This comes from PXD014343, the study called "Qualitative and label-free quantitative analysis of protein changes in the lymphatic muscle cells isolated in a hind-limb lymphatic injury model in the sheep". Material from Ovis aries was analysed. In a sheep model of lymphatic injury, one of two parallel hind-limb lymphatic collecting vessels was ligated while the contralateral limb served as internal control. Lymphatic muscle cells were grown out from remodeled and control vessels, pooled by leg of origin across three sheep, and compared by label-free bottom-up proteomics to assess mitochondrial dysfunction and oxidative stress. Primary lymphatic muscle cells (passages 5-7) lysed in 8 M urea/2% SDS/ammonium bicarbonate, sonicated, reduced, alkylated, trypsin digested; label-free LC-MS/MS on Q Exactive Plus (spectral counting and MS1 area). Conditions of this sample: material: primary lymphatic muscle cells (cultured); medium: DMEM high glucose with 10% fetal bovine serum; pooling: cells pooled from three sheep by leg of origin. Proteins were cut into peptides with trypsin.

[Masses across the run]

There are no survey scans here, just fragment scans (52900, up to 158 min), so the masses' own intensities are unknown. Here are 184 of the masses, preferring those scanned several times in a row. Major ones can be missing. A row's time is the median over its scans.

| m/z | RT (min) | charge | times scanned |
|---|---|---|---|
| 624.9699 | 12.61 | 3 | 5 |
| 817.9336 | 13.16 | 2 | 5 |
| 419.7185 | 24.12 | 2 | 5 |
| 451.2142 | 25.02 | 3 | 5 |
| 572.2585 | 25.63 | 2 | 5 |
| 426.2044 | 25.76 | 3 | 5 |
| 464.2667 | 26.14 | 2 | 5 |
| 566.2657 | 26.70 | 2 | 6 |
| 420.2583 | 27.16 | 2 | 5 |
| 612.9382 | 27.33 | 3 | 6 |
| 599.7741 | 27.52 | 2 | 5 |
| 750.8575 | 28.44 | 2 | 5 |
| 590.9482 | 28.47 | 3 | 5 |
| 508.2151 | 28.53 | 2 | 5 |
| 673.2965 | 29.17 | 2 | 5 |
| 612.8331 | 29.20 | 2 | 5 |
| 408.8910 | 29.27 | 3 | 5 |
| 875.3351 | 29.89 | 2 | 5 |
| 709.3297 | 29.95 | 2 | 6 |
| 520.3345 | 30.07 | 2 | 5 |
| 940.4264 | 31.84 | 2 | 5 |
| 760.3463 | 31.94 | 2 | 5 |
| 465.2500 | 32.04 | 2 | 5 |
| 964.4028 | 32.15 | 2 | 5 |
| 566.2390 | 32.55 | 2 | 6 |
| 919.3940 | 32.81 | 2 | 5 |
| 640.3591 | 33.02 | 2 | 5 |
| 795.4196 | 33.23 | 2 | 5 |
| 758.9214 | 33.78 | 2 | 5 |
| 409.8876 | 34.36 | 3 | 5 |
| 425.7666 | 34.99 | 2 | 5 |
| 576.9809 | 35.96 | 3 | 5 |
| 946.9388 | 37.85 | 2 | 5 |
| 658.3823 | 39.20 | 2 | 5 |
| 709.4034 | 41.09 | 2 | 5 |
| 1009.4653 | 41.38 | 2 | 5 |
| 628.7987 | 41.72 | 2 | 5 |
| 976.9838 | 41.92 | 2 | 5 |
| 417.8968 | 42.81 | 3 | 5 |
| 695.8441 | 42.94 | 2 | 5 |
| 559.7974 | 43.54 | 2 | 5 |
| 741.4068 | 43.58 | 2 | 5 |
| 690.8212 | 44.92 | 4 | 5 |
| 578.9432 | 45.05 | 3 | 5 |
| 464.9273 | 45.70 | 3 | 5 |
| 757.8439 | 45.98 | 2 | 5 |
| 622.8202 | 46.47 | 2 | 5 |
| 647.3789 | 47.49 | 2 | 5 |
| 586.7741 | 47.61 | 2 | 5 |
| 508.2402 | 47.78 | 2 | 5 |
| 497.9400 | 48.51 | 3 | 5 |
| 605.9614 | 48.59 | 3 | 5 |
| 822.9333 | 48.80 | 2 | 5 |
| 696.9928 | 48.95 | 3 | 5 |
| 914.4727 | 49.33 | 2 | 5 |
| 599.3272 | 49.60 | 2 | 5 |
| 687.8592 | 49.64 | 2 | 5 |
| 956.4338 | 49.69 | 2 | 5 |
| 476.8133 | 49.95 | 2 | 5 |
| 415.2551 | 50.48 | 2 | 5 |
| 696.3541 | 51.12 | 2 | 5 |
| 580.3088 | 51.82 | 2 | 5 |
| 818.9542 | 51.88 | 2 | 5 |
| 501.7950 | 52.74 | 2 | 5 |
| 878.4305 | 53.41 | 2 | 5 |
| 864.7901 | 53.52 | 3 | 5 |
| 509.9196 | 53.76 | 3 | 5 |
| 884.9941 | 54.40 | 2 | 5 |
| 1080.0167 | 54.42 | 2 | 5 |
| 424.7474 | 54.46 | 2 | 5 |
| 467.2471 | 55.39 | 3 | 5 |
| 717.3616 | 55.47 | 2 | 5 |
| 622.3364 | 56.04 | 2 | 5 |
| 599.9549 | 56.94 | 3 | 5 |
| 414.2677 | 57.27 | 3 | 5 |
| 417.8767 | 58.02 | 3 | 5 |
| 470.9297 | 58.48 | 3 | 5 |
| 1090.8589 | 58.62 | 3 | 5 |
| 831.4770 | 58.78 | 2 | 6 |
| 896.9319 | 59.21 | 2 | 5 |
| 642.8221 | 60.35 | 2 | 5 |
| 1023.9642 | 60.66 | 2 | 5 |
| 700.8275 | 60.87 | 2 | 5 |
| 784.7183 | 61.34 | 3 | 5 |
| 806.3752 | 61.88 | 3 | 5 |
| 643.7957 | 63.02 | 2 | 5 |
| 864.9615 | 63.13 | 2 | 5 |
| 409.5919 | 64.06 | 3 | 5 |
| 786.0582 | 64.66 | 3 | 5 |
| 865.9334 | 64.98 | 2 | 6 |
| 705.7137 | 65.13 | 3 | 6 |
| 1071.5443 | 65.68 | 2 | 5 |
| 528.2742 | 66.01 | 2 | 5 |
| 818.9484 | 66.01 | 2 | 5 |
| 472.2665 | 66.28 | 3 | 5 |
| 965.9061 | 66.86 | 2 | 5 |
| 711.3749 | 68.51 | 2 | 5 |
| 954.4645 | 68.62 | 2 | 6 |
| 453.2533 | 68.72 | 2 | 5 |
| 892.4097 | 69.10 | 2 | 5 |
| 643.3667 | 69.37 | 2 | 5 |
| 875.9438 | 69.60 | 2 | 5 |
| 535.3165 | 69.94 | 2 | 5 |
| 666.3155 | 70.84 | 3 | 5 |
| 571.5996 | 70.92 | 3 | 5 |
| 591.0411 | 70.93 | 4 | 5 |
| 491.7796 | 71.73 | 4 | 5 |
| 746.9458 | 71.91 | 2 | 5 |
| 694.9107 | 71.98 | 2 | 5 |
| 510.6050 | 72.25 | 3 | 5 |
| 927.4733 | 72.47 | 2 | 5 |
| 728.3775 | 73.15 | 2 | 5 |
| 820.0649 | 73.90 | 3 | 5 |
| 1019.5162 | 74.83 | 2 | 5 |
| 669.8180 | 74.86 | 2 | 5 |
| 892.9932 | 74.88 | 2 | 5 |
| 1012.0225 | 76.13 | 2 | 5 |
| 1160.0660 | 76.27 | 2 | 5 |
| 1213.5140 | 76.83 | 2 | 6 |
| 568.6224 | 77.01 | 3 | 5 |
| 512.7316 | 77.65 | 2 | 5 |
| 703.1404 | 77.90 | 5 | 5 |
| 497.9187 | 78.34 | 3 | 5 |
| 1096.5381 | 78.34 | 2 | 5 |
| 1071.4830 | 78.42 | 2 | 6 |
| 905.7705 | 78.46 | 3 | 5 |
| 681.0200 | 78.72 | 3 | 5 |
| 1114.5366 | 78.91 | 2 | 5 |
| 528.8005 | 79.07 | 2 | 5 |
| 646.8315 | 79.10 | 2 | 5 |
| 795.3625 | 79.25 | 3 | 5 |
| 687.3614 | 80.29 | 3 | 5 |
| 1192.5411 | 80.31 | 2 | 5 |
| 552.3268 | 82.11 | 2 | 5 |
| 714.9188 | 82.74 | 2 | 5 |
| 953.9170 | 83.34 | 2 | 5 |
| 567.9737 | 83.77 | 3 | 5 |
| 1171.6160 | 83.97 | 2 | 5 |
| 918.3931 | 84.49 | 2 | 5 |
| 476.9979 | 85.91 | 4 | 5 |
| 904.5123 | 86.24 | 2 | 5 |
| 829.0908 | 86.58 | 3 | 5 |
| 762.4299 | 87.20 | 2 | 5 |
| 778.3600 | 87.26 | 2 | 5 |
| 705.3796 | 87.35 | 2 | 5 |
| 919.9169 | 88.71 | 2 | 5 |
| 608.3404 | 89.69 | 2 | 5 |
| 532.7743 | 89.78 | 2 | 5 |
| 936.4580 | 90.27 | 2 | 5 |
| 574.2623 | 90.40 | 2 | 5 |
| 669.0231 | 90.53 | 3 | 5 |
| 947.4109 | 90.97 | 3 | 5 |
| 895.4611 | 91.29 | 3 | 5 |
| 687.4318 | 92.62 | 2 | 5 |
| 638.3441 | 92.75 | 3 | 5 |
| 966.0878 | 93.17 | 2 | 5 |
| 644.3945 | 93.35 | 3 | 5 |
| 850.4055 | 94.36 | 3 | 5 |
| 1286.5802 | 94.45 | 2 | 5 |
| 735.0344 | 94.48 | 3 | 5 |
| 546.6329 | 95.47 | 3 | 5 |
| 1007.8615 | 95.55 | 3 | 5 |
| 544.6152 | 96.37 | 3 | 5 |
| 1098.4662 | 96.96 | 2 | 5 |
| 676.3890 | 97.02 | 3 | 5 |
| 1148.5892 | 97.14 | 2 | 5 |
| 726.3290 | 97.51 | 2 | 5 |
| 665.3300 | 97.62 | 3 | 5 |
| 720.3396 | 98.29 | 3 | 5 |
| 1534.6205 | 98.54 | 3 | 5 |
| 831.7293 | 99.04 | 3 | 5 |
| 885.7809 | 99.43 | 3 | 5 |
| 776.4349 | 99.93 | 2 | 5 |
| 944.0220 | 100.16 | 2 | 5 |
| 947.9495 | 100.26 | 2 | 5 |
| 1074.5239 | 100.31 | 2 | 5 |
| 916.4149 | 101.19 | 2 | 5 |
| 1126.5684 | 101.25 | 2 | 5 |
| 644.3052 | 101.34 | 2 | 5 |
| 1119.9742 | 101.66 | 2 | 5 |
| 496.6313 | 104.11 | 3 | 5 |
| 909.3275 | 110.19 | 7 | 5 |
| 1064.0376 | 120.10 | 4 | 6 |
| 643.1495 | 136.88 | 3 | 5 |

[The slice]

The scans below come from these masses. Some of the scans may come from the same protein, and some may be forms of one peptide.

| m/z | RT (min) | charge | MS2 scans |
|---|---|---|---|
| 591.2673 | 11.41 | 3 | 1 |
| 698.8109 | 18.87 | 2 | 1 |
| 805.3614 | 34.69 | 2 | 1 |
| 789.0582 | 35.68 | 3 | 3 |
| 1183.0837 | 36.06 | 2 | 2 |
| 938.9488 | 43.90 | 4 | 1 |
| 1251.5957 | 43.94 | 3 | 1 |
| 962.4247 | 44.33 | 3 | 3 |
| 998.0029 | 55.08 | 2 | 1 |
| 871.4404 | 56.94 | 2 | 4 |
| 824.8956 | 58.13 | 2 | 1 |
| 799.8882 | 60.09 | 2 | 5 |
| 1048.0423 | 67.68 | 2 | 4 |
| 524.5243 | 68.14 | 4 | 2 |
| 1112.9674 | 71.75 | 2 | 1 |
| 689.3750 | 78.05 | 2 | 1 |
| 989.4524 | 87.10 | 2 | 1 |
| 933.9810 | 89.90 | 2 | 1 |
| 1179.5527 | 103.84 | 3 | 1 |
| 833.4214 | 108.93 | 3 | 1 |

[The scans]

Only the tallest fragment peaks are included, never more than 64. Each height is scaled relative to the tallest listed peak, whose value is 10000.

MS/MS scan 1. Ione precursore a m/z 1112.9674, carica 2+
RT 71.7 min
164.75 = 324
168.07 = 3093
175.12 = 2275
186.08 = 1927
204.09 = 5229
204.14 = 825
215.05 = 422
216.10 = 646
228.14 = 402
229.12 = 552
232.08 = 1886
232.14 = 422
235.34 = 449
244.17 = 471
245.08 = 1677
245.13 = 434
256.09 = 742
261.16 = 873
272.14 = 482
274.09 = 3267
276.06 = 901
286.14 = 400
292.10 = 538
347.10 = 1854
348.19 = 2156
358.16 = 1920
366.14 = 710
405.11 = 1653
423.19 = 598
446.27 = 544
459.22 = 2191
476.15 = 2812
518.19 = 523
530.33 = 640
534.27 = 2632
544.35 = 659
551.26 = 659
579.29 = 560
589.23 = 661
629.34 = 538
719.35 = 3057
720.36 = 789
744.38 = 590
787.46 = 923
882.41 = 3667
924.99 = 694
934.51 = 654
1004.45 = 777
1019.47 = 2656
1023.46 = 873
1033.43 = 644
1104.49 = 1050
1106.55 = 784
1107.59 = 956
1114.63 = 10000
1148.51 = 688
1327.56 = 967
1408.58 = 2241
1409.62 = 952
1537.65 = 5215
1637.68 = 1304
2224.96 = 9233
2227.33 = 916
Peptide: AC(+57.02)DELVEEMEHYGQWSGGK
ID confidence: confident, 99%
Also possible: none close
Source protein: Procollagen-lysine,2-oxoglutarate 5-dioxygenase 2 (PLOD2, A0AC11B744)
Peak assignments: 204.14 (y2), 232.08 (b2), 261.16 (y3), 347.10 (b3), 348.19 (y4), 405.11 (int. C(+57.02)DE), 476.15 (b4), 518.19 (int. C(+57.02)DEL), 534.27 (y5), 589.23 (b5), 719.35 (y7), 882.41 (y8), 1019.47 (y9), 1148.51 (y10), 1408.58 (y12), 1537.65 (y13)

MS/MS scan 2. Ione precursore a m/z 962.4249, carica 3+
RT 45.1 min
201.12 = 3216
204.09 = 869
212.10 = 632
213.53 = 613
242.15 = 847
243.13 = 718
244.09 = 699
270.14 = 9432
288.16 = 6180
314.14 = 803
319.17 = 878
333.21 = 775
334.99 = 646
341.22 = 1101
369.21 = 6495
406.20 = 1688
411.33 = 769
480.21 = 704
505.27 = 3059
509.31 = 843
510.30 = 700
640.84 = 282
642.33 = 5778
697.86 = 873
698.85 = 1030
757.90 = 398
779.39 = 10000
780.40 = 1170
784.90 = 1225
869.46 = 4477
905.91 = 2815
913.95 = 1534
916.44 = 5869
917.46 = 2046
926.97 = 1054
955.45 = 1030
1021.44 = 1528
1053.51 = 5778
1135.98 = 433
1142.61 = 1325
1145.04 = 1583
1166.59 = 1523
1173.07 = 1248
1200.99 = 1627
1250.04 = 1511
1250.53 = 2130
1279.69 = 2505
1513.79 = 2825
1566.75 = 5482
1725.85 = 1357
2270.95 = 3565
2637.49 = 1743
Peptide: SVTVVEDDDDEDGDDLLHHHHVSGSR
ID confidence: confident, 99%
Also possible: none close
Source protein: a variant or close relative of Prelamin-A/C (JEQ12_000979, A0A836APU3)
Peak assignments: 201.12 (int. VT), 270.14 (b3-H2O), 288.16 (b3), 319.17 (y3), 369.21 (b4-H2O), 406.20 (y4), 505.27 (y5), 642.33 (y6), 697.86 (y12++), 779.39 (y7), 905.91 (y16++), 916.44 (y8), 1053.51 (y9), 1135.98 (y20++), 1166.59 (y10), 1250.04 (y22++), 1279.69 (y11), 1566.75 (y14), 2270.95 (y20)

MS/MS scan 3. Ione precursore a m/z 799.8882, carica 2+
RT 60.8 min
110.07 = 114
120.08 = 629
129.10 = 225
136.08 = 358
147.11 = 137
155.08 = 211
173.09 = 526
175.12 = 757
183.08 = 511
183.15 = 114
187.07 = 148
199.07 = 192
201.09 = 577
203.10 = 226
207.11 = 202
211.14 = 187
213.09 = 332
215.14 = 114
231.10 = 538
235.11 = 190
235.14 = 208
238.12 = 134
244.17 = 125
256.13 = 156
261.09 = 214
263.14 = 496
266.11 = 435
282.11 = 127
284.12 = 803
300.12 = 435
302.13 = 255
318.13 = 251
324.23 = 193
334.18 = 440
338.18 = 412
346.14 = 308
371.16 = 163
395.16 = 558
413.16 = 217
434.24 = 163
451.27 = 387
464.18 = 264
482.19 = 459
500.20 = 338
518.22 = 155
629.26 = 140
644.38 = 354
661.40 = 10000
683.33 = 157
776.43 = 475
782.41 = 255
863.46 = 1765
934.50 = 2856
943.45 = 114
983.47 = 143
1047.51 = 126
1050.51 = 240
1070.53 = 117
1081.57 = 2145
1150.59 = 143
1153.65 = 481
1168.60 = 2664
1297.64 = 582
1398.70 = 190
Peptide: unidentified

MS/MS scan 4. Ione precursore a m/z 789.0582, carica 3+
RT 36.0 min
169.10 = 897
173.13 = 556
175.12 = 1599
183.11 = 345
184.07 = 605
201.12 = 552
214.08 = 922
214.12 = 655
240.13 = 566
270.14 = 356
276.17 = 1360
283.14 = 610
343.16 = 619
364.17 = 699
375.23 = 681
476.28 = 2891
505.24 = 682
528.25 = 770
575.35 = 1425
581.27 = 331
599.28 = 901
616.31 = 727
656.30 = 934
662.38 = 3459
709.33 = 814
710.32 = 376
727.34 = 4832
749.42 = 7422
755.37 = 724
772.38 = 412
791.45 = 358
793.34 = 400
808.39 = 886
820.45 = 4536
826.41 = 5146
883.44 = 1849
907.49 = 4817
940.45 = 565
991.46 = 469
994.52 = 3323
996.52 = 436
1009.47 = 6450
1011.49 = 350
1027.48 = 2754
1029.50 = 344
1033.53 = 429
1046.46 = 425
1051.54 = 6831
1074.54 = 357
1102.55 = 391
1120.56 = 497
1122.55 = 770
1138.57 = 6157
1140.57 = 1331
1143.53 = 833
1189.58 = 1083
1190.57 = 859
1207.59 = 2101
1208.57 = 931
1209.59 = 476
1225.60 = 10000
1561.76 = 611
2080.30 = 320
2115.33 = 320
Peptide: APASGSGAQVGGSISSGSSASSVTVTR
ID confidence: confident, 98%
Also possible: none close
Source protein: Prelamin-A/C (JEQ12_000979, A0A836APU3)
Peak assignments: 169.10 (b2), 173.13 (int. SI-CO), 175.12 (y1), 183.11 (int. SI-H2O), 201.12 (int. SI), 214.12 (int. VGG), 240.13 (b3), 276.17 (y2), 375.23 (y3), 476.28 (y4), 528.25 (b7), 575.35 (y5), 581.27 (b8-H2O), 599.28 (b8), 662.38 (y6), 709.33 (b9-H2O), 710.32 (b9-NH3), 727.34 (b9), 749.42 (y7), 808.39 (b10-H2O), 820.45 (y8), 826.41 (b10), 883.44 (b11), 907.49 (y9), 940.45 (b12), 994.52 (y10), 1009.47 (b13-H2O), 1011.49 (y23-NH3++), 1027.48 (b13), 1033.53 (y11-H2O), 1051.54 (y11), 1120.56 (y12-H2O), 1122.55 (b14-H2O), 1138.57 (y12), 1140.57 (b14), 1207.59 (y13-H2O), 1208.57 (y13-NH3), 1209.59 (b15-H2O), 1225.60 (y13)

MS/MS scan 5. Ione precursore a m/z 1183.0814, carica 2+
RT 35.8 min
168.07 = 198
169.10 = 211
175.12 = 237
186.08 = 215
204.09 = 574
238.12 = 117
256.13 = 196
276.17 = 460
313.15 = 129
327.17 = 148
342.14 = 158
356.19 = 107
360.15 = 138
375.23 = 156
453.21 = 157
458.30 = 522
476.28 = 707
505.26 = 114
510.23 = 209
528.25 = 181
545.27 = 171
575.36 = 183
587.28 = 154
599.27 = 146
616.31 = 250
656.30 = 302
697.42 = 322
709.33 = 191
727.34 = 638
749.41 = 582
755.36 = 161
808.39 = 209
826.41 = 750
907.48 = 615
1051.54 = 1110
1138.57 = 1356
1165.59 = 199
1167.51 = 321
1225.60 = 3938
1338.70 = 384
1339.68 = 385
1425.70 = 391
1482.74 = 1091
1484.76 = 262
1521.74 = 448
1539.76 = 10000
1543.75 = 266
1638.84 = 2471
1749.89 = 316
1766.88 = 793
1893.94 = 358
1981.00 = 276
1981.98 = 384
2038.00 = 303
Same neutral mass as scan 4, at another charge and at about the same time. Recurring here: scan 4's y3, y4, y5, y7, y9, y11, y12 and y13.
Peptide: APASGSGAQVGGSISSGSSASSVTVTR
ID confidence: probable, 95%
Also possible: none close
Source protein: Prelamin-A/C (JEQ12_000979, A0A836APU3)
Peak assignments: 169.10 (b2), 175.12 (y1), 238.12 (int. PAS-H2O), 256.13 (int. PAS), 276.17 (y2), 313.15 (int. PASG), 327.17 (b4), 356.19 (int. GAQV), 375.23 (y3), 453.21 (b6-H2O), 476.28 (y4), 510.23 (b7-H2O), 528.25 (b7), 575.36 (y5), 599.27 (b8), 709.33 (b9-H2O), 727.34 (b9), 749.41 (y7), 808.39 (b10-H2O), 826.41 (b10), 907.48 (y9), 1051.54 (y11), 1138.57 (y12), 1225.60 (y13), 1338.70 (y14), 1425.70 (y15), 1482.74 (y16), 1521.74 (y17-H2O), 1539.76 (y17), 1638.84 (y18), 1749.89 (y19-NH3), 1766.88 (y19), 1981.98 (y22)

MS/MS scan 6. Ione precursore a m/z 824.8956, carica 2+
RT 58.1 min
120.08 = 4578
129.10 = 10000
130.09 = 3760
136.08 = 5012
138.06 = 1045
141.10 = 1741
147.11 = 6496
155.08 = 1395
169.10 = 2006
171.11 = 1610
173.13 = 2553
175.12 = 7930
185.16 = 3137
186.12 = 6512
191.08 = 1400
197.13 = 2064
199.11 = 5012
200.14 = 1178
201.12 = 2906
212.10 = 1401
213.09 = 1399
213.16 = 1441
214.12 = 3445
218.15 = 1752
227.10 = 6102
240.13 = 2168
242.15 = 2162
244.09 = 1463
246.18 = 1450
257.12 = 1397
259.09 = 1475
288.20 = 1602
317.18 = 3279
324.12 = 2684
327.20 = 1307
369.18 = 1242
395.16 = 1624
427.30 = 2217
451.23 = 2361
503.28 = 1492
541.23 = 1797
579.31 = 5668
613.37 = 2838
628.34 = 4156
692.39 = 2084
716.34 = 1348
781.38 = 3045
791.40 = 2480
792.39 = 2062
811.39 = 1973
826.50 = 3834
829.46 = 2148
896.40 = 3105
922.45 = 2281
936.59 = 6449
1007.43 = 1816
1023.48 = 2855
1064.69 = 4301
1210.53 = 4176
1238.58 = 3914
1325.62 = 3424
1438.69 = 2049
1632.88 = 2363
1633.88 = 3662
Peptide: IVPEWQDYDQEVK
ID confidence: confident, 99%
Also possible: none close
Source protein: UDP-glucose ceramide glucosyltransferase-like 1 (JEQ12_009402, A0A836AN82)
Peak assignments: 129.10 (y1-H2O), 130.09 (y1-NH3), 136.08 (imm. Y), 147.11 (y1), 185.16 (a2), 213.16 (b2), 246.18 (y2), 503.28 (y4), 781.38 (y6), 896.40 (y7), 1007.43 (y8-NH3), 1210.53 (y9)

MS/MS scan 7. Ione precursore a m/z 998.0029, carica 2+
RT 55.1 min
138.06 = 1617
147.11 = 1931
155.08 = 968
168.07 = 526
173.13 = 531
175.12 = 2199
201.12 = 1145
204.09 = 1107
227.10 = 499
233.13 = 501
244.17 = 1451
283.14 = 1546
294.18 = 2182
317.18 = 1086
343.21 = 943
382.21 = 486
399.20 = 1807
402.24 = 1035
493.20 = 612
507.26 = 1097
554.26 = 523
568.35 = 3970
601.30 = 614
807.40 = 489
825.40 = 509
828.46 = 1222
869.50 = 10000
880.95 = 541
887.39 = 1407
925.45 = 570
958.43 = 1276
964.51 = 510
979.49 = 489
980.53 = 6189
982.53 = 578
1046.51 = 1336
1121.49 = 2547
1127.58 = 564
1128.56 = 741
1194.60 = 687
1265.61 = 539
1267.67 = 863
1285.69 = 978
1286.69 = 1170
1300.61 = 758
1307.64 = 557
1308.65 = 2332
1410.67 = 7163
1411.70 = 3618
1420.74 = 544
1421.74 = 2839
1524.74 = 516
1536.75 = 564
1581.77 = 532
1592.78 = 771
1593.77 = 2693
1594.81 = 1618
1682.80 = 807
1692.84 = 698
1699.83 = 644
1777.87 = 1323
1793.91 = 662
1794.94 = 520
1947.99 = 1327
Peptide: VEAATLPPSADDTPEVLNR
ID confidence: possible, 60%
Also possible: none close
Source protein: Phosphatidate cytidylyltransferase (JEQ12_004334, A0A6P3YL08), if the peptide is right
Peak assignments: 175.12 (y1), 201.12 (a2), 828.46 (y7), 1410.67 (y13), 1593.77 (b16)

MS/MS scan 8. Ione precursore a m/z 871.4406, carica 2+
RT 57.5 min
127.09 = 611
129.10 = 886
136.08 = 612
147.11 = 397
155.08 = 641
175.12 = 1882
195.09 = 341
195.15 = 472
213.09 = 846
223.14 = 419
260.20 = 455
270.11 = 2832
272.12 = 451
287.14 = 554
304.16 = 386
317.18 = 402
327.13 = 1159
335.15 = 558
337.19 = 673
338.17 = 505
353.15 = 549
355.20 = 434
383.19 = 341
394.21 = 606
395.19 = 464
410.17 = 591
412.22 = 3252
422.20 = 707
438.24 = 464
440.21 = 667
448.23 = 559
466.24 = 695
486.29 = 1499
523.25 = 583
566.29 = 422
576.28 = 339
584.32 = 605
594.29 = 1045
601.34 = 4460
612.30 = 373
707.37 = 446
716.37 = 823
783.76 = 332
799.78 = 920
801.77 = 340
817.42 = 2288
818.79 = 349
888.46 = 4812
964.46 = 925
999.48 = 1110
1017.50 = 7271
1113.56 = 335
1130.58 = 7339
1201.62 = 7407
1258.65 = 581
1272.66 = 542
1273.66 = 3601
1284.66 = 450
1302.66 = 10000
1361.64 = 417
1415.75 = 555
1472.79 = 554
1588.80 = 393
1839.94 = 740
Peptide: GPDGLTALEATDNQAIR
ID confidence: confident, 99%
Also possible: none close
Source protein: Myotrophin (MTPN, A0AC11DNY9)
Peak assignments: 127.09 (a2), 155.08 (b2), 175.12 (y1), 213.09 (int. PD), 270.11 (b3), 327.13 (b4), 383.19 (int. PDGL), 412.22 (a5), 422.20 (b5-H2O), 440.21 (b5), 523.25 (b6-H2O), 584.32 (y5-NH3), 594.29 (b7-H2O), 601.34 (y5), 612.30 (b7), 707.37 (b8-H2O), 716.37 (y6), 817.42 (y7), 888.46 (y8), 999.48 (y9-H2O), 1017.50 (y9), 1113.56 (y10-NH3), 1130.58 (y10), 1201.62 (y11), 1284.66 (y12-H2O), 1302.66 (y12), 1415.75 (y13)

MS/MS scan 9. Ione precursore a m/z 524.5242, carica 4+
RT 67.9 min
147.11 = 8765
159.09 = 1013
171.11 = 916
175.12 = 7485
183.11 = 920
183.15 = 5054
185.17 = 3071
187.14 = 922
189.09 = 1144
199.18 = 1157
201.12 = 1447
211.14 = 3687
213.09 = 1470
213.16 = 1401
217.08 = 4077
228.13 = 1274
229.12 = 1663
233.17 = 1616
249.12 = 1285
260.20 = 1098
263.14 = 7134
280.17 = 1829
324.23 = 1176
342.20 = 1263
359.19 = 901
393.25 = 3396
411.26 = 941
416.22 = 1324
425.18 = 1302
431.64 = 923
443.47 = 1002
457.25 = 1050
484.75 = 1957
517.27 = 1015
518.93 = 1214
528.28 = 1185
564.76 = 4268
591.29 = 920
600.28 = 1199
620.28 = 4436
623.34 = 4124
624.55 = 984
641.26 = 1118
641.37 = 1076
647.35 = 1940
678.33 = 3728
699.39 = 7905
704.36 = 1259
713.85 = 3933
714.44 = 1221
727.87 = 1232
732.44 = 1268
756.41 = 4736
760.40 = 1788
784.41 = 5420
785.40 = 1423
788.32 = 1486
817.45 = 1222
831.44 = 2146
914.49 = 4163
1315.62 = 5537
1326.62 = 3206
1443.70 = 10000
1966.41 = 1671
Peptide: LVEWIVVQC(+57.02)GPDVGRPDR
ID confidence: confident, 99%
Also possible: none close
Source protein: Transgelin (JEQ12_005955, A0A6P3EA80)
Peak assignments: 159.09 (imm. W), 175.12 (y1), 185.17 (a2), 213.16 (b2), 342.20 (b3), 484.75 (y9++), 528.28 (b4), 564.76 (y10++), 620.28 (y11-NH3++), 641.37 (b5), 678.33 (y12++), 699.39 (y6), 727.87 (y13++), 784.41 (y14++)

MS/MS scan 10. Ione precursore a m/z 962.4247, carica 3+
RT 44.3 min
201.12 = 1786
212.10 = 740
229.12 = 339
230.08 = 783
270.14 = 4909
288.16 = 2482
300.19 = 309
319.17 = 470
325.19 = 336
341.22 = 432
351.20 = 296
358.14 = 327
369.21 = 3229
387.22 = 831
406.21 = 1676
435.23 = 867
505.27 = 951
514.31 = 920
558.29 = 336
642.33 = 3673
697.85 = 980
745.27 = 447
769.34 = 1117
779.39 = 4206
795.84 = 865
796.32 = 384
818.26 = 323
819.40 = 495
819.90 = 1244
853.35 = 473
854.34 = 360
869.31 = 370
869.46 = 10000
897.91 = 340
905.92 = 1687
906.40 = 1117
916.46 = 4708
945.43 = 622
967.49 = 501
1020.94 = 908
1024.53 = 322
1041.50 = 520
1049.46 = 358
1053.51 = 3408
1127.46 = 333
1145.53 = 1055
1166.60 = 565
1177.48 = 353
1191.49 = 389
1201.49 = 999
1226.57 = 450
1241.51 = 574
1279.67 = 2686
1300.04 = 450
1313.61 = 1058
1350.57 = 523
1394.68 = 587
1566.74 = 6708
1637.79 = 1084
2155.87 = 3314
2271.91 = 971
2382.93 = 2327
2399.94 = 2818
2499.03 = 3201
Same precursor as scan 2. Shared peaks include that scan's y7, y8, y9, y10, y11, y12++, y14 and y16++.
Peptide: SVTVVEDDDDEDGDDLLHHHHVSGSR
ID confidence: confident, 99%
Also possible: none close
Source protein: a variant or close relative of Prelamin-A/C (JEQ12_000979, A0A836APU3)
Peak assignments: 201.12 (int. VT), 229.12 (int. VE), 270.14 (b3-H2O), 288.16 (b3), 300.19 (int. VTV), 319.17 (y3), 369.21 (b4-H2O), 387.22 (b4), 406.21 (y4), 505.27 (y5), 642.33 (y6), 697.85 (y12++), 779.39 (y7), 905.92 (y16++), 916.46 (y8), 1020.94 (y18++), 1053.51 (y9), 1127.46 (y20-NH3++), 1166.60 (y10), 1191.49 (y21-H2O++), 1241.51 (y22-NH3++), 1279.67 (y11), 1394.68 (y12), 1566.74 (y14), 2155.87 (y19), 2382.93 (y21-NH3), 2399.94 (y21), 2499.03 (y22)

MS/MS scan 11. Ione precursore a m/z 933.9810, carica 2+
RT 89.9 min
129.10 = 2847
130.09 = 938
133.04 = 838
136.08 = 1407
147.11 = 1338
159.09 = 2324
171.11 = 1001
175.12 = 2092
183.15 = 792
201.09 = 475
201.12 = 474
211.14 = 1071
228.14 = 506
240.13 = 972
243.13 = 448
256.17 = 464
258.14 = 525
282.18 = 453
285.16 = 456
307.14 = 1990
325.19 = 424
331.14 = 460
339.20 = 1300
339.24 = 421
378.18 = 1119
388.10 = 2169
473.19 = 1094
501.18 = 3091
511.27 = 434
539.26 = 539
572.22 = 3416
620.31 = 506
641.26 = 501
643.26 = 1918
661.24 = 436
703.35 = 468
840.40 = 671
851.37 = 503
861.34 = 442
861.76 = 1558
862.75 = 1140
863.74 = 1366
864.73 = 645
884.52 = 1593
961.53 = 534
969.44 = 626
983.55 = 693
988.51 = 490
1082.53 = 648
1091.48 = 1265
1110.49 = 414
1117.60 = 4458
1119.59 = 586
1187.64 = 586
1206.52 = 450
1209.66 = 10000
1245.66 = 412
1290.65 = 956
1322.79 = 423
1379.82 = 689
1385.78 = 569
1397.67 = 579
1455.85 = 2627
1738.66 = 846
Peptide: LGLSVSEVIEGYEIAC(+57.02)K
ID confidence: probable, 90%
Also possible: none close
Source protein: Chaperonin containing TCP1 subunit 8 (CCT8, A0AC11AS94)
Peak assignments: 129.10 (y1-H2O), 130.09 (y1-NH3), 133.04 (imm. C(cam)), 136.08 (imm. Y), 147.11 (y1), 171.11 (b2), 307.14 (y2), 378.18 (y3), 620.31 (y5), 840.40 (y7), 969.44 (y8), 1082.53 (y9), 1397.67 (y12)

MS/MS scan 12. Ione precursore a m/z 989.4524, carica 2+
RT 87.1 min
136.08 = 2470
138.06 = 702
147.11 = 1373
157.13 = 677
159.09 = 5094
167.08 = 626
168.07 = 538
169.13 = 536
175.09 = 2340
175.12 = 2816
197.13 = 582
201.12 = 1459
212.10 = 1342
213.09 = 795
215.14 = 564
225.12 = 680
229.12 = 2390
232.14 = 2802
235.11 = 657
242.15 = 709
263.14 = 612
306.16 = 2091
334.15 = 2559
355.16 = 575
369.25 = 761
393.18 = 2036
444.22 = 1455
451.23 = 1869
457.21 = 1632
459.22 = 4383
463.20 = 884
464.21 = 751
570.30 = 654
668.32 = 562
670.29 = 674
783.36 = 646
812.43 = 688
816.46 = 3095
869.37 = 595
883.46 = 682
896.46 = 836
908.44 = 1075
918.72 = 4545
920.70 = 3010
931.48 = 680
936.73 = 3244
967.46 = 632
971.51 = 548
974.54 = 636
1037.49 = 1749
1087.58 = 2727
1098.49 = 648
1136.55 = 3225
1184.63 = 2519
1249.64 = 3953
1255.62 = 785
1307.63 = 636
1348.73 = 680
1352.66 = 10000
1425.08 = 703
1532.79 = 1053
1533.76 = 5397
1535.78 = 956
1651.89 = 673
Peptide: TQYAC(+57.02)PPFDLIEC(+57.02)SFK isolated at M+2
ID confidence: confident, 99%
Also possible: none close
Source protein: Cation-independent mannose-6-phosphate receptor (JEQ12_018988, A0A836D0Z6)
Peak assignments: 136.08 (imm. Y), 147.11 (y1), 212.10 (b2-H2O), 213.09 (b2-NH3), 393.18 (b3), 457.21 (int. PPFD), 464.21 (b4), 668.32 (y11-NH3++), 670.29 (y5), 783.36 (y6), 896.46 (y7), 1255.62 (y10), 1352.66 (y11)

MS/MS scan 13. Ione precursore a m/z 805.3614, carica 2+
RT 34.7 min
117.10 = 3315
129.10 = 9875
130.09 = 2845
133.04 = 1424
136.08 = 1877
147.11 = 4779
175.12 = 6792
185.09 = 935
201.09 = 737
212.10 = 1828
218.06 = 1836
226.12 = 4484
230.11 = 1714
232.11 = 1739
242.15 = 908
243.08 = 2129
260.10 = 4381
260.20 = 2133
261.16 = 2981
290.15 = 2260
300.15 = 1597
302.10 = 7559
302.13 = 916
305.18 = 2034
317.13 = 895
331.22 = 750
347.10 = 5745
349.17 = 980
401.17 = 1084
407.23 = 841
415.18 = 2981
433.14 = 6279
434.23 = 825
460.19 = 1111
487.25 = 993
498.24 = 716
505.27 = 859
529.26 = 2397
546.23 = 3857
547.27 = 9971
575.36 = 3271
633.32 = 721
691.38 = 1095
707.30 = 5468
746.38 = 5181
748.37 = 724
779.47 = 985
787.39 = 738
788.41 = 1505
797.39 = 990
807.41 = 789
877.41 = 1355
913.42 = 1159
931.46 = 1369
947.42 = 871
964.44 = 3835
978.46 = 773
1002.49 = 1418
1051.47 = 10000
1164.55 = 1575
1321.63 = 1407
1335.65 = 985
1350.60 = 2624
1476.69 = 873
Peptide: VC(+57.02)GELSSGIC(+57.02)PTSDK
ID confidence: confident, 99%
Also possible: none close
Source protein: Cation-independent mannose-6-phosphate receptor (JEQ12_018988, A0A836D0Z6)
Peak assignments: 129.10 (y1-H2O), 130.09 (y1-NH3), 133.04 (imm. C(cam)), 147.11 (y1), 232.11 (a2), 260.10 (b2), 300.15 (int. GEL), 317.13 (b3), 347.10 (int. C(+57.02)GE), 349.17 (y3), 401.17 (int. PTSD), 460.19 (int. C(+57.02)GEL), 529.26 (y5-H2O), 547.27 (y5), 707.30 (y6), 877.41 (y8), 947.42 (y9-NH3), 964.44 (y9), 1051.47 (y10), 1164.55 (y11), 1350.60 (y13)

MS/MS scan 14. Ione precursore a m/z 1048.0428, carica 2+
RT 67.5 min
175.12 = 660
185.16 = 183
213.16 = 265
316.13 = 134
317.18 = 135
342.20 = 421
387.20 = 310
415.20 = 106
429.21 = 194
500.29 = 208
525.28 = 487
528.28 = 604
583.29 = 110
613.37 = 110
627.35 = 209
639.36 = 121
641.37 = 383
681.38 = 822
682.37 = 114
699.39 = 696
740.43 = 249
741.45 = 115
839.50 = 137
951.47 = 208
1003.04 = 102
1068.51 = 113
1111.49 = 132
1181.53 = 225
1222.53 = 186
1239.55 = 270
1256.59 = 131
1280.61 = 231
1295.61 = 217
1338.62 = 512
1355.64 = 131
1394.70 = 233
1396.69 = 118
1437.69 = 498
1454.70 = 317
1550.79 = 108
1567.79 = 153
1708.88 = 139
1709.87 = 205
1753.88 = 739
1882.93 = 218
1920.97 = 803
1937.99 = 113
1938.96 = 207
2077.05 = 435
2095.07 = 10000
Same neutral mass as scan 9, at another charge and at about the same time. Recurring here: that scan's b2, b3, b4, b5, y1 and y6.
Peptide: LVEWIVVQC(+57.02)GPDVGRPDR
ID confidence: confident, 99%
Also possible: none close
Source protein: Transgelin (JEQ12_005955, A0A6P3EA80)
Peak assignments: 175.12 (y1), 185.16 (a2), 213.16 (b2), 316.13 (int. EW), 342.20 (b3), 387.20 (y3), 415.20 (int. VEW), 429.21 (int. EWI), 500.29 (a4), 525.28 (int. PDVGR), 528.28 (b4), 583.29 (y5-NH3), 613.37 (a5), 641.37 (b5), 681.38 (y6-H2O), 699.39 (y6), 740.43 (b6), 839.50 (b7), 951.47 (y9-NH3), 1111.49 (y10-NH3), 1239.55 (y11-NH3), 1256.59 (y11), 1338.62 (y12-NH3), 1355.64 (y12), 1396.69 (b12), 1437.69 (y13-NH3), 1567.79 (y14), 1708.88 (b15), 1753.88 (y15), 1882.93 (y16), 1920.97 (b17), 2095.07 (precursor)

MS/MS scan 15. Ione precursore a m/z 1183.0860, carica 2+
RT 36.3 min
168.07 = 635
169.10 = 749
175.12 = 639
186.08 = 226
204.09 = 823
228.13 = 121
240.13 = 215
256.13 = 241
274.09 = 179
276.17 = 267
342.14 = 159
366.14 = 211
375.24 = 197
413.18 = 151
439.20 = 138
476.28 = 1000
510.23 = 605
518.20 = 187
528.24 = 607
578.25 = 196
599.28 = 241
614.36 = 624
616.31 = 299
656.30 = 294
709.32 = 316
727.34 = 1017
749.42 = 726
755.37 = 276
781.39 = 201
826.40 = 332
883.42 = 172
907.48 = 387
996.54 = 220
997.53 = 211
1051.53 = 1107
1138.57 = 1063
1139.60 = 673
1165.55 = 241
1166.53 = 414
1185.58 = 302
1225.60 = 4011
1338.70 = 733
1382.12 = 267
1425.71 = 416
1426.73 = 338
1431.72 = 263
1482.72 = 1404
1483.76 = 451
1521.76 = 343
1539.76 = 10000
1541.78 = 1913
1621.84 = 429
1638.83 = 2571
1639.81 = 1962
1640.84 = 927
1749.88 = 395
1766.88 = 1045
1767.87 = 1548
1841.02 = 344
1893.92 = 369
The same neutral mass as scan 4, at another charge and at about the same time. Shared peaks include scan 4's y2, y3, y4, y7, y9, y11, y12 and y13.
Peptide: APASGSGAQVGGSISSGSSASSVTVTR
ID confidence: confident, 99%
Also possible: none close
Source protein: Prelamin-A/C (JEQ12_000979, A0A836APU3)
Peak assignments: 169.10 (b2), 175.12 (y1), 228.13 (int. QV), 240.13 (b3), 256.13 (int. PAS), 276.17 (y2), 375.24 (y3), 476.28 (y4), 510.23 (b7-H2O), 528.24 (b7), 599.28 (b8), 709.32 (b9-H2O), 727.34 (b9), 749.42 (y7), 826.40 (b10), 883.42 (b11), 907.48 (y9), 1051.53 (y11), 1138.57 (y12), 1225.60 (y13), 1338.70 (y14), 1425.71 (y15), 1482.72 (y16), 1521.76 (y17-H2O), 1539.76 (y17), 1638.83 (y18), 1749.88 (y19-NH3), 1766.88 (y19), 1767.87 (y19 isotope)

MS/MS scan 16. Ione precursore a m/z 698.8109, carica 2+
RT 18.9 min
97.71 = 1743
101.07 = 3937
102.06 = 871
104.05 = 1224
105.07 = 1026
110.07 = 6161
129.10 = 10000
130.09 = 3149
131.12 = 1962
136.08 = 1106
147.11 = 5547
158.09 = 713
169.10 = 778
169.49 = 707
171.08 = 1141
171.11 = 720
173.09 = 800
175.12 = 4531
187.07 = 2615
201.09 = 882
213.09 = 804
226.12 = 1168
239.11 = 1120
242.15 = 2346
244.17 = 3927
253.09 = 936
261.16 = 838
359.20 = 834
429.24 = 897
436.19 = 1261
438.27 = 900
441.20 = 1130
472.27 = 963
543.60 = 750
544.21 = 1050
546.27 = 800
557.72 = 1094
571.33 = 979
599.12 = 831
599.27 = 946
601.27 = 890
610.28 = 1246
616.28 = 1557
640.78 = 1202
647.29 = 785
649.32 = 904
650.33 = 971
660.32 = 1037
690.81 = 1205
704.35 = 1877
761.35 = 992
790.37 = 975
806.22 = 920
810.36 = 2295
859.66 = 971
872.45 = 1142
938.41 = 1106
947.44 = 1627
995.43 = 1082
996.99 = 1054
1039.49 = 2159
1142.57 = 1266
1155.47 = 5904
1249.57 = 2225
Peptide: IQC(+57.02)GQC(+57.02)TITC(+57.02)R
ID confidence: confident, 99%
Also possible: none close
Source protein: Signal peptide peptidase-like 2A (JEQ12_018262, A0A836AEN7)
Peak assignments: 101.07 (imm. Q), 158.09 (y1-NH3), 175.12 (y1), 242.15 (b2), 436.19 (y3), 441.20 (b4-H2O), 650.33 (y5), 810.36 (y6), 938.41 (y7), 995.43 (y8), 1155.47 (y9)

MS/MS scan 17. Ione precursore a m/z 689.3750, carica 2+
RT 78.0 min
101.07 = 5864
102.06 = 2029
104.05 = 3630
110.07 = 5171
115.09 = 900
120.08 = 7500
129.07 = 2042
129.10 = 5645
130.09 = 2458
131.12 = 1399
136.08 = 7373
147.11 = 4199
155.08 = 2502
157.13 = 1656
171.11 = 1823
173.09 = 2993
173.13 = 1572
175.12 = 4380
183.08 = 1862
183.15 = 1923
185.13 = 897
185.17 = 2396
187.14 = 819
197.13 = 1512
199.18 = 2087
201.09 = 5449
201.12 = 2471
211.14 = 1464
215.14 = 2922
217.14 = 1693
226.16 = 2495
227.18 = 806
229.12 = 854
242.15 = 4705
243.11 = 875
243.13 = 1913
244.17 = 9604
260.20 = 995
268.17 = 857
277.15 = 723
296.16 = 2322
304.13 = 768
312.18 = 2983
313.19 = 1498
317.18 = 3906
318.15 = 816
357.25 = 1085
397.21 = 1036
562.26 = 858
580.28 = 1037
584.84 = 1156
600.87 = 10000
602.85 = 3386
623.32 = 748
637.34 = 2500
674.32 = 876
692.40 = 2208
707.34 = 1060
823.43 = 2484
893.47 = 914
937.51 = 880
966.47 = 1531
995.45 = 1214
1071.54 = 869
Peptide: EALQLMATYLPK
ID confidence: probable, 85%
Also possible: none close
Source protein: 26S proteasome non-ATPase regulatory subunit 1 (JEQ12_009937, A0A6P3YGA1)
Peak assignments: 101.07 (imm. Q), 102.06 (a1), 104.05 (imm. M), 129.10 (y1-H2O), 130.09 (y1-NH3), 136.08 (imm. Y), 147.11 (y1), 173.09 (a2), 183.08 (b2-H2O), 201.09 (b2), 226.16 (y2-H2O), 244.17 (y2), 296.16 (b3-H2O), 304.13 (int. MAT), 313.19 (int. ALQ), 357.25 (y3), 692.40 (y6), 823.43 (y7)

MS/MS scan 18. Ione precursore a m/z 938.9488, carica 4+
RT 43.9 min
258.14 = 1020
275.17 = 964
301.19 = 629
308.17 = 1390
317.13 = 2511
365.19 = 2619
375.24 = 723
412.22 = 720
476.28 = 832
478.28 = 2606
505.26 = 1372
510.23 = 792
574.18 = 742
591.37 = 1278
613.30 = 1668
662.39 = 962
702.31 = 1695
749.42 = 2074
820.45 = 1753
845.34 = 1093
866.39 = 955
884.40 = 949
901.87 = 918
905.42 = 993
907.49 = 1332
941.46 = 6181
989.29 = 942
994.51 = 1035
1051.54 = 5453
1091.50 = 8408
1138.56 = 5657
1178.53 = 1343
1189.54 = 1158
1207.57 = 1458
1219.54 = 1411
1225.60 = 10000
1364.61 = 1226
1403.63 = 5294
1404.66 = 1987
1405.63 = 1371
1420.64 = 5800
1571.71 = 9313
Relative to scan 15, the neutral mass is about 1387.61 Da heavier. Recurring here: that scan's y3, y4, y7, y9, y11, y12 and y13.
Peptide: TVLC(+57.02)GTC(+57.02)GQPADKAPASGSGAQVGGSISSGSSASSVTVTR
ID confidence: probable, 90%
Also possible: none close
Source protein: Prelamin-A/C (JEQ12_000979, A0A836APU3)
Peak assignments: 258.14 (int. GSI), 375.24 (y3), 412.22 (int. PADK), 476.28 (y4), 613.30 (y13++), 662.39 (y6), 749.42 (y7), 820.45 (y8), 907.49 (y9), 994.51 (y10), 1051.54 (y11), 1138.56 (y12), 1225.60 (y13)

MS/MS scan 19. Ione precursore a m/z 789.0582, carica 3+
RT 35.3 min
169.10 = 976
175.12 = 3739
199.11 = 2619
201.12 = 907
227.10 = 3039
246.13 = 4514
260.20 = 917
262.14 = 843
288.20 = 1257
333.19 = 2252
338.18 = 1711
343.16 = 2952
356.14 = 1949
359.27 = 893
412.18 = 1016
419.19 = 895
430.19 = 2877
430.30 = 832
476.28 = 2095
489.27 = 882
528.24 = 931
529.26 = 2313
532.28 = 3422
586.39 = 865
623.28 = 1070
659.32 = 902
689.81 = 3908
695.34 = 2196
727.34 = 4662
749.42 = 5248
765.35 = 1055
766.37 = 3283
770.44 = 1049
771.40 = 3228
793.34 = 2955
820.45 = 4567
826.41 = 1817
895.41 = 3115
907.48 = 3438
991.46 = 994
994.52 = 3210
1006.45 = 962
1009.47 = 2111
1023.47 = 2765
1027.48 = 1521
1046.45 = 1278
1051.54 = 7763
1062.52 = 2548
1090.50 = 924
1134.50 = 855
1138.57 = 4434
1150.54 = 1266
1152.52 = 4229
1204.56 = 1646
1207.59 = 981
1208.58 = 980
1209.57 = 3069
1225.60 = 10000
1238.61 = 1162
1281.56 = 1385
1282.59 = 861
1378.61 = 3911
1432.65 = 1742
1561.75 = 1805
Same precursor as scan 4. Shared peaks include that scan's y4, y7, y8, y9, y10, y11, y12 and y13.
Peptide: APASGSGAQVGGSISSGSSASSVTVTR
ID confidence: confident, 99%
Also possible: none close
Source protein: Prelamin-A/C (JEQ12_000979, A0A836APU3)
Peak assignments: 169.10 (b2), 175.12 (y1), 201.12 (int. SI), 476.28 (y4), 528.24 (b7), 727.34 (b9), 749.42 (y7), 820.45 (y8), 826.41 (b10), 907.48 (y9), 994.52 (y10), 1009.47 (b13-H2O), 1027.48 (b13), 1051.54 (y11), 1138.57 (y12), 1207.59 (y13-H2O), 1208.58 (y13-NH3), 1225.60 (y13)

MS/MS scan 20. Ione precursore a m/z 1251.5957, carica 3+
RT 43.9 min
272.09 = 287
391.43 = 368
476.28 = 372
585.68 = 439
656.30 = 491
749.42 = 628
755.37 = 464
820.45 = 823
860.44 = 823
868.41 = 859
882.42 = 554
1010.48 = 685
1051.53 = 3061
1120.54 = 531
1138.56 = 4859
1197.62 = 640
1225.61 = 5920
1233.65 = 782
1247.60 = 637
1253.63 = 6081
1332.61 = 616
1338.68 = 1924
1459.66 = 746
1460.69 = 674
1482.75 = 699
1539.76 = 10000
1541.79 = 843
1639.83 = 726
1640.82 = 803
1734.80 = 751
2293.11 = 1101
The same neutral mass as scan 18, in a different charge state and at about the same time. Shared peaks include scan 18's y4, y7, y8, y11, y12 and y13.
Peptide: TVLC(+57.02)GTC(+57.02)GQPADKAPASGSGAQVGGSISSGSSASSVTVTR
ID confidence: probable, 90%
Also possible: none close
Source protein: Prelamin-A/C (JEQ12_000979, A0A836APU3)
Peak assignments: 476.28 (y4), 749.42 (y7), 820.45 (y8), 1051.53 (y11), 1138.56 (y12), 1225.61 (y13), 1338.68 (y14), 1459.66 (b14), 1482.75 (y16), 1539.76 (y17)

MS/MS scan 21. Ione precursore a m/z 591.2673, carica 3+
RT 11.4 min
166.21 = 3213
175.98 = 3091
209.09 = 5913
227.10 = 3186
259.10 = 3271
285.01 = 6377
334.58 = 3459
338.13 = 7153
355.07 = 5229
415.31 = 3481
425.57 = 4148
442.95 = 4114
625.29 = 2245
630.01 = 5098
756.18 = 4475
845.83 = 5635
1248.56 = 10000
Peptide: EPEAPPEDKESESEAK
ID confidence: possible, 60%
Also possible: none close
Source protein: Phosphatidate cytidylyltransferase (JEQ12_004334, A0A6P3YL08), if the peptide is right
Peak assignments: 209.09 (b2-H2O), 227.10 (b2), 338.13 (b3-H2O), 1248.56 (y11)

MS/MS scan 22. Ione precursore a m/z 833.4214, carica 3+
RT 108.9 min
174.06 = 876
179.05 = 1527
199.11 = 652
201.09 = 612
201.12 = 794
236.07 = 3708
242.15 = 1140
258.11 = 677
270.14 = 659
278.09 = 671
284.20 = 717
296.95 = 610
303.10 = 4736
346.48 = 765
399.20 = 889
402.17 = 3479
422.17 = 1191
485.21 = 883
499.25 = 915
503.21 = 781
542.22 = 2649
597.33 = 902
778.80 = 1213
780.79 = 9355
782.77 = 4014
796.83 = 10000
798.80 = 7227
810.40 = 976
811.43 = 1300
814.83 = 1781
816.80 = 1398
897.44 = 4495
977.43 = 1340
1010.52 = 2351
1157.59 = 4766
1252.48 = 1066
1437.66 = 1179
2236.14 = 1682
Peptide: (+42.01)-MEVTGLSAPTVNVFISSSLNSFR
ID confidence: probable, 90%
Also possible: none close
Source protein: Tubulin folding cofactor B (TBCB, A0AC11DHL0)
Peak assignments: 174.06 (b1), 270.14 (int. APT), 303.10 (b2), 402.17 (b3), 485.21 (b4-H2O), 503.21 (b4), 542.22 (b5-H2O), 810.40 (y7), 897.44 (y8), 1010.52 (y9), 1157.59 (y10)

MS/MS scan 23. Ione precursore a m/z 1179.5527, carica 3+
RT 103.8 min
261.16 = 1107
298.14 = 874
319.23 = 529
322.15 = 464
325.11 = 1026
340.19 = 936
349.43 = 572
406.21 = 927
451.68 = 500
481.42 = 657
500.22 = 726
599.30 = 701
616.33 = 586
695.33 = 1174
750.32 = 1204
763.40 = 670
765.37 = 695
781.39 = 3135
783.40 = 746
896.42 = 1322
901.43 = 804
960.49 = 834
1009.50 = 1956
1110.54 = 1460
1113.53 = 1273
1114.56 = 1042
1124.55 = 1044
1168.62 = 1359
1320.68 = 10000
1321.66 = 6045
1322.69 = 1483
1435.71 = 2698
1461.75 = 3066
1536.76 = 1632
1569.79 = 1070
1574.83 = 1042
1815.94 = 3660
Peptide: WYTSYAC(+57.02)PEEPLEC(+57.02)IVTDPITLDQYDLSR isolated at M+2
ID confidence: probable, 90%
Also possible: none close
Source protein: Cation-independent mannose-6-phosphate receptor (JEQ12_018988, A0A836D0Z6)
Peak assignments: 322.15 (a2), 340.19 (int. EPL), 500.22 (int. PLEC(+57.02)), 695.33 (int. PEEPLE), 781.39 (y6), 896.42 (y7), 1009.50 (y8), 1110.54 (y9), 1320.68 (y11), 1435.71 (y12), 1536.76 (y13)

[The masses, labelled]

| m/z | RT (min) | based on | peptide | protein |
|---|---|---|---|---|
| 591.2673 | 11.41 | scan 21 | EPEAPPEDKESESEAK (uncertain) | Phosphatidate cytidylyltransferase (A0A6P3YL08), if the peptide is right |
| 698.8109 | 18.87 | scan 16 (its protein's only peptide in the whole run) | IQC(+57.02)GQC(+57.02)TITC(+57.02)R | Signal peptide peptidase-like 2A (A0A836AEN7) (rests on one peptide) |
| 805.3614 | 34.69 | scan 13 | VC(+57.02)GELSSGIC(+57.02)PTSDK | Cation-independent mannose-6-phosphate receptor (A0A836D0Z6) |
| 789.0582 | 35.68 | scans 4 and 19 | APASGSGAQVGGSISSGSSASSVTVTR | Prelamin-A/C (A0A836APU3) |
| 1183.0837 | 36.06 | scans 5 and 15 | APASGSGAQVGGSISSGSSASSVTVTR | Prelamin-A/C (A0A836APU3) |
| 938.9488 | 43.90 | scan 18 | TVLC(+57.02)GTC(+57.02)GQPADKAPASGSGAQVGGSISSGSSASSVTVTR | Prelamin-A/C (A0A836APU3) |
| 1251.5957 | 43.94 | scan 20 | TVLC(+57.02)GTC(+57.02)GQPADKAPASGSGAQVGGSISSGSSASSVTVTR | Prelamin-A/C (A0A836APU3) |
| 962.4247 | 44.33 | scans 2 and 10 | SVTVVEDDDDEDGDDLLHHHHVSGSR | a variant or close relative of Prelamin-A/C (A0A836APU3) |
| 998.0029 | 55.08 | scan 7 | VEAATLPPSADDTPEVLNR (uncertain) | Phosphatidate cytidylyltransferase (A0A6P3YL08), if the peptide is right |
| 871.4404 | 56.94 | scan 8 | GPDGLTALEATDNQAIR | MTPN |
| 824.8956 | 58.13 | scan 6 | IVPEWQDYDQEVK | UDP-glucose ceramide glucosyltransferase-like 1 (A0A836AN82) |
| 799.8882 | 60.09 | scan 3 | not assigned | - |
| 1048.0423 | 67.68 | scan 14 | LVEWIVVQC(+57.02)GPDVGRPDR | Transgelin (A0A6P3EA80) |
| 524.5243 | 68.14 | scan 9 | LVEWIVVQC(+57.02)GPDVGRPDR | Transgelin (A0A6P3EA80) |
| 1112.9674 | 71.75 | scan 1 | AC(+57.02)DELVEEMEHYGQWSGGK | PLOD2 |
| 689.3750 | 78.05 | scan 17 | EALQLMATYLPK | 26S proteasome non-ATPase regulatory subunit 1 (A0A6P3YGA1) |
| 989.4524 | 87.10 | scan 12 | TQYAC(+57.02)PPFDLIEC(+57.02)SFK isolated at M+2 | Cation-independent mannose-6-phosphate receptor (A0A836D0Z6) |
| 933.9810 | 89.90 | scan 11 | LGLSVSEVIEGYEIAC(+57.02)K | CCT8 |
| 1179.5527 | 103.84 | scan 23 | WYTSYAC(+57.02)PEEPLEC(+57.02)IVTDPITLDQYDLSR isolated at M+2 | Cation-independent mannose-6-phosphate receptor (A0A836D0Z6) |
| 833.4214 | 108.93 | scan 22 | (+42.01)-MEVTGLSAPTVNVFISSSLNSFR | TBCB |

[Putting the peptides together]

- Scans 2, 4, 5, 10, 15, 18, 19 and 20: 3 peptides of Prelamin-A/C (JEQ12_000979, A0A836APU3) or of its close relatives.
- Scans 12, 13 and 23: 3 peptides of Cation-independent mannose-6-phosphate receptor (JEQ12_018988, A0A836D0Z6). These scans cover residues 771-799, 1279-1293 and 1375-1390 of its 3013 residues.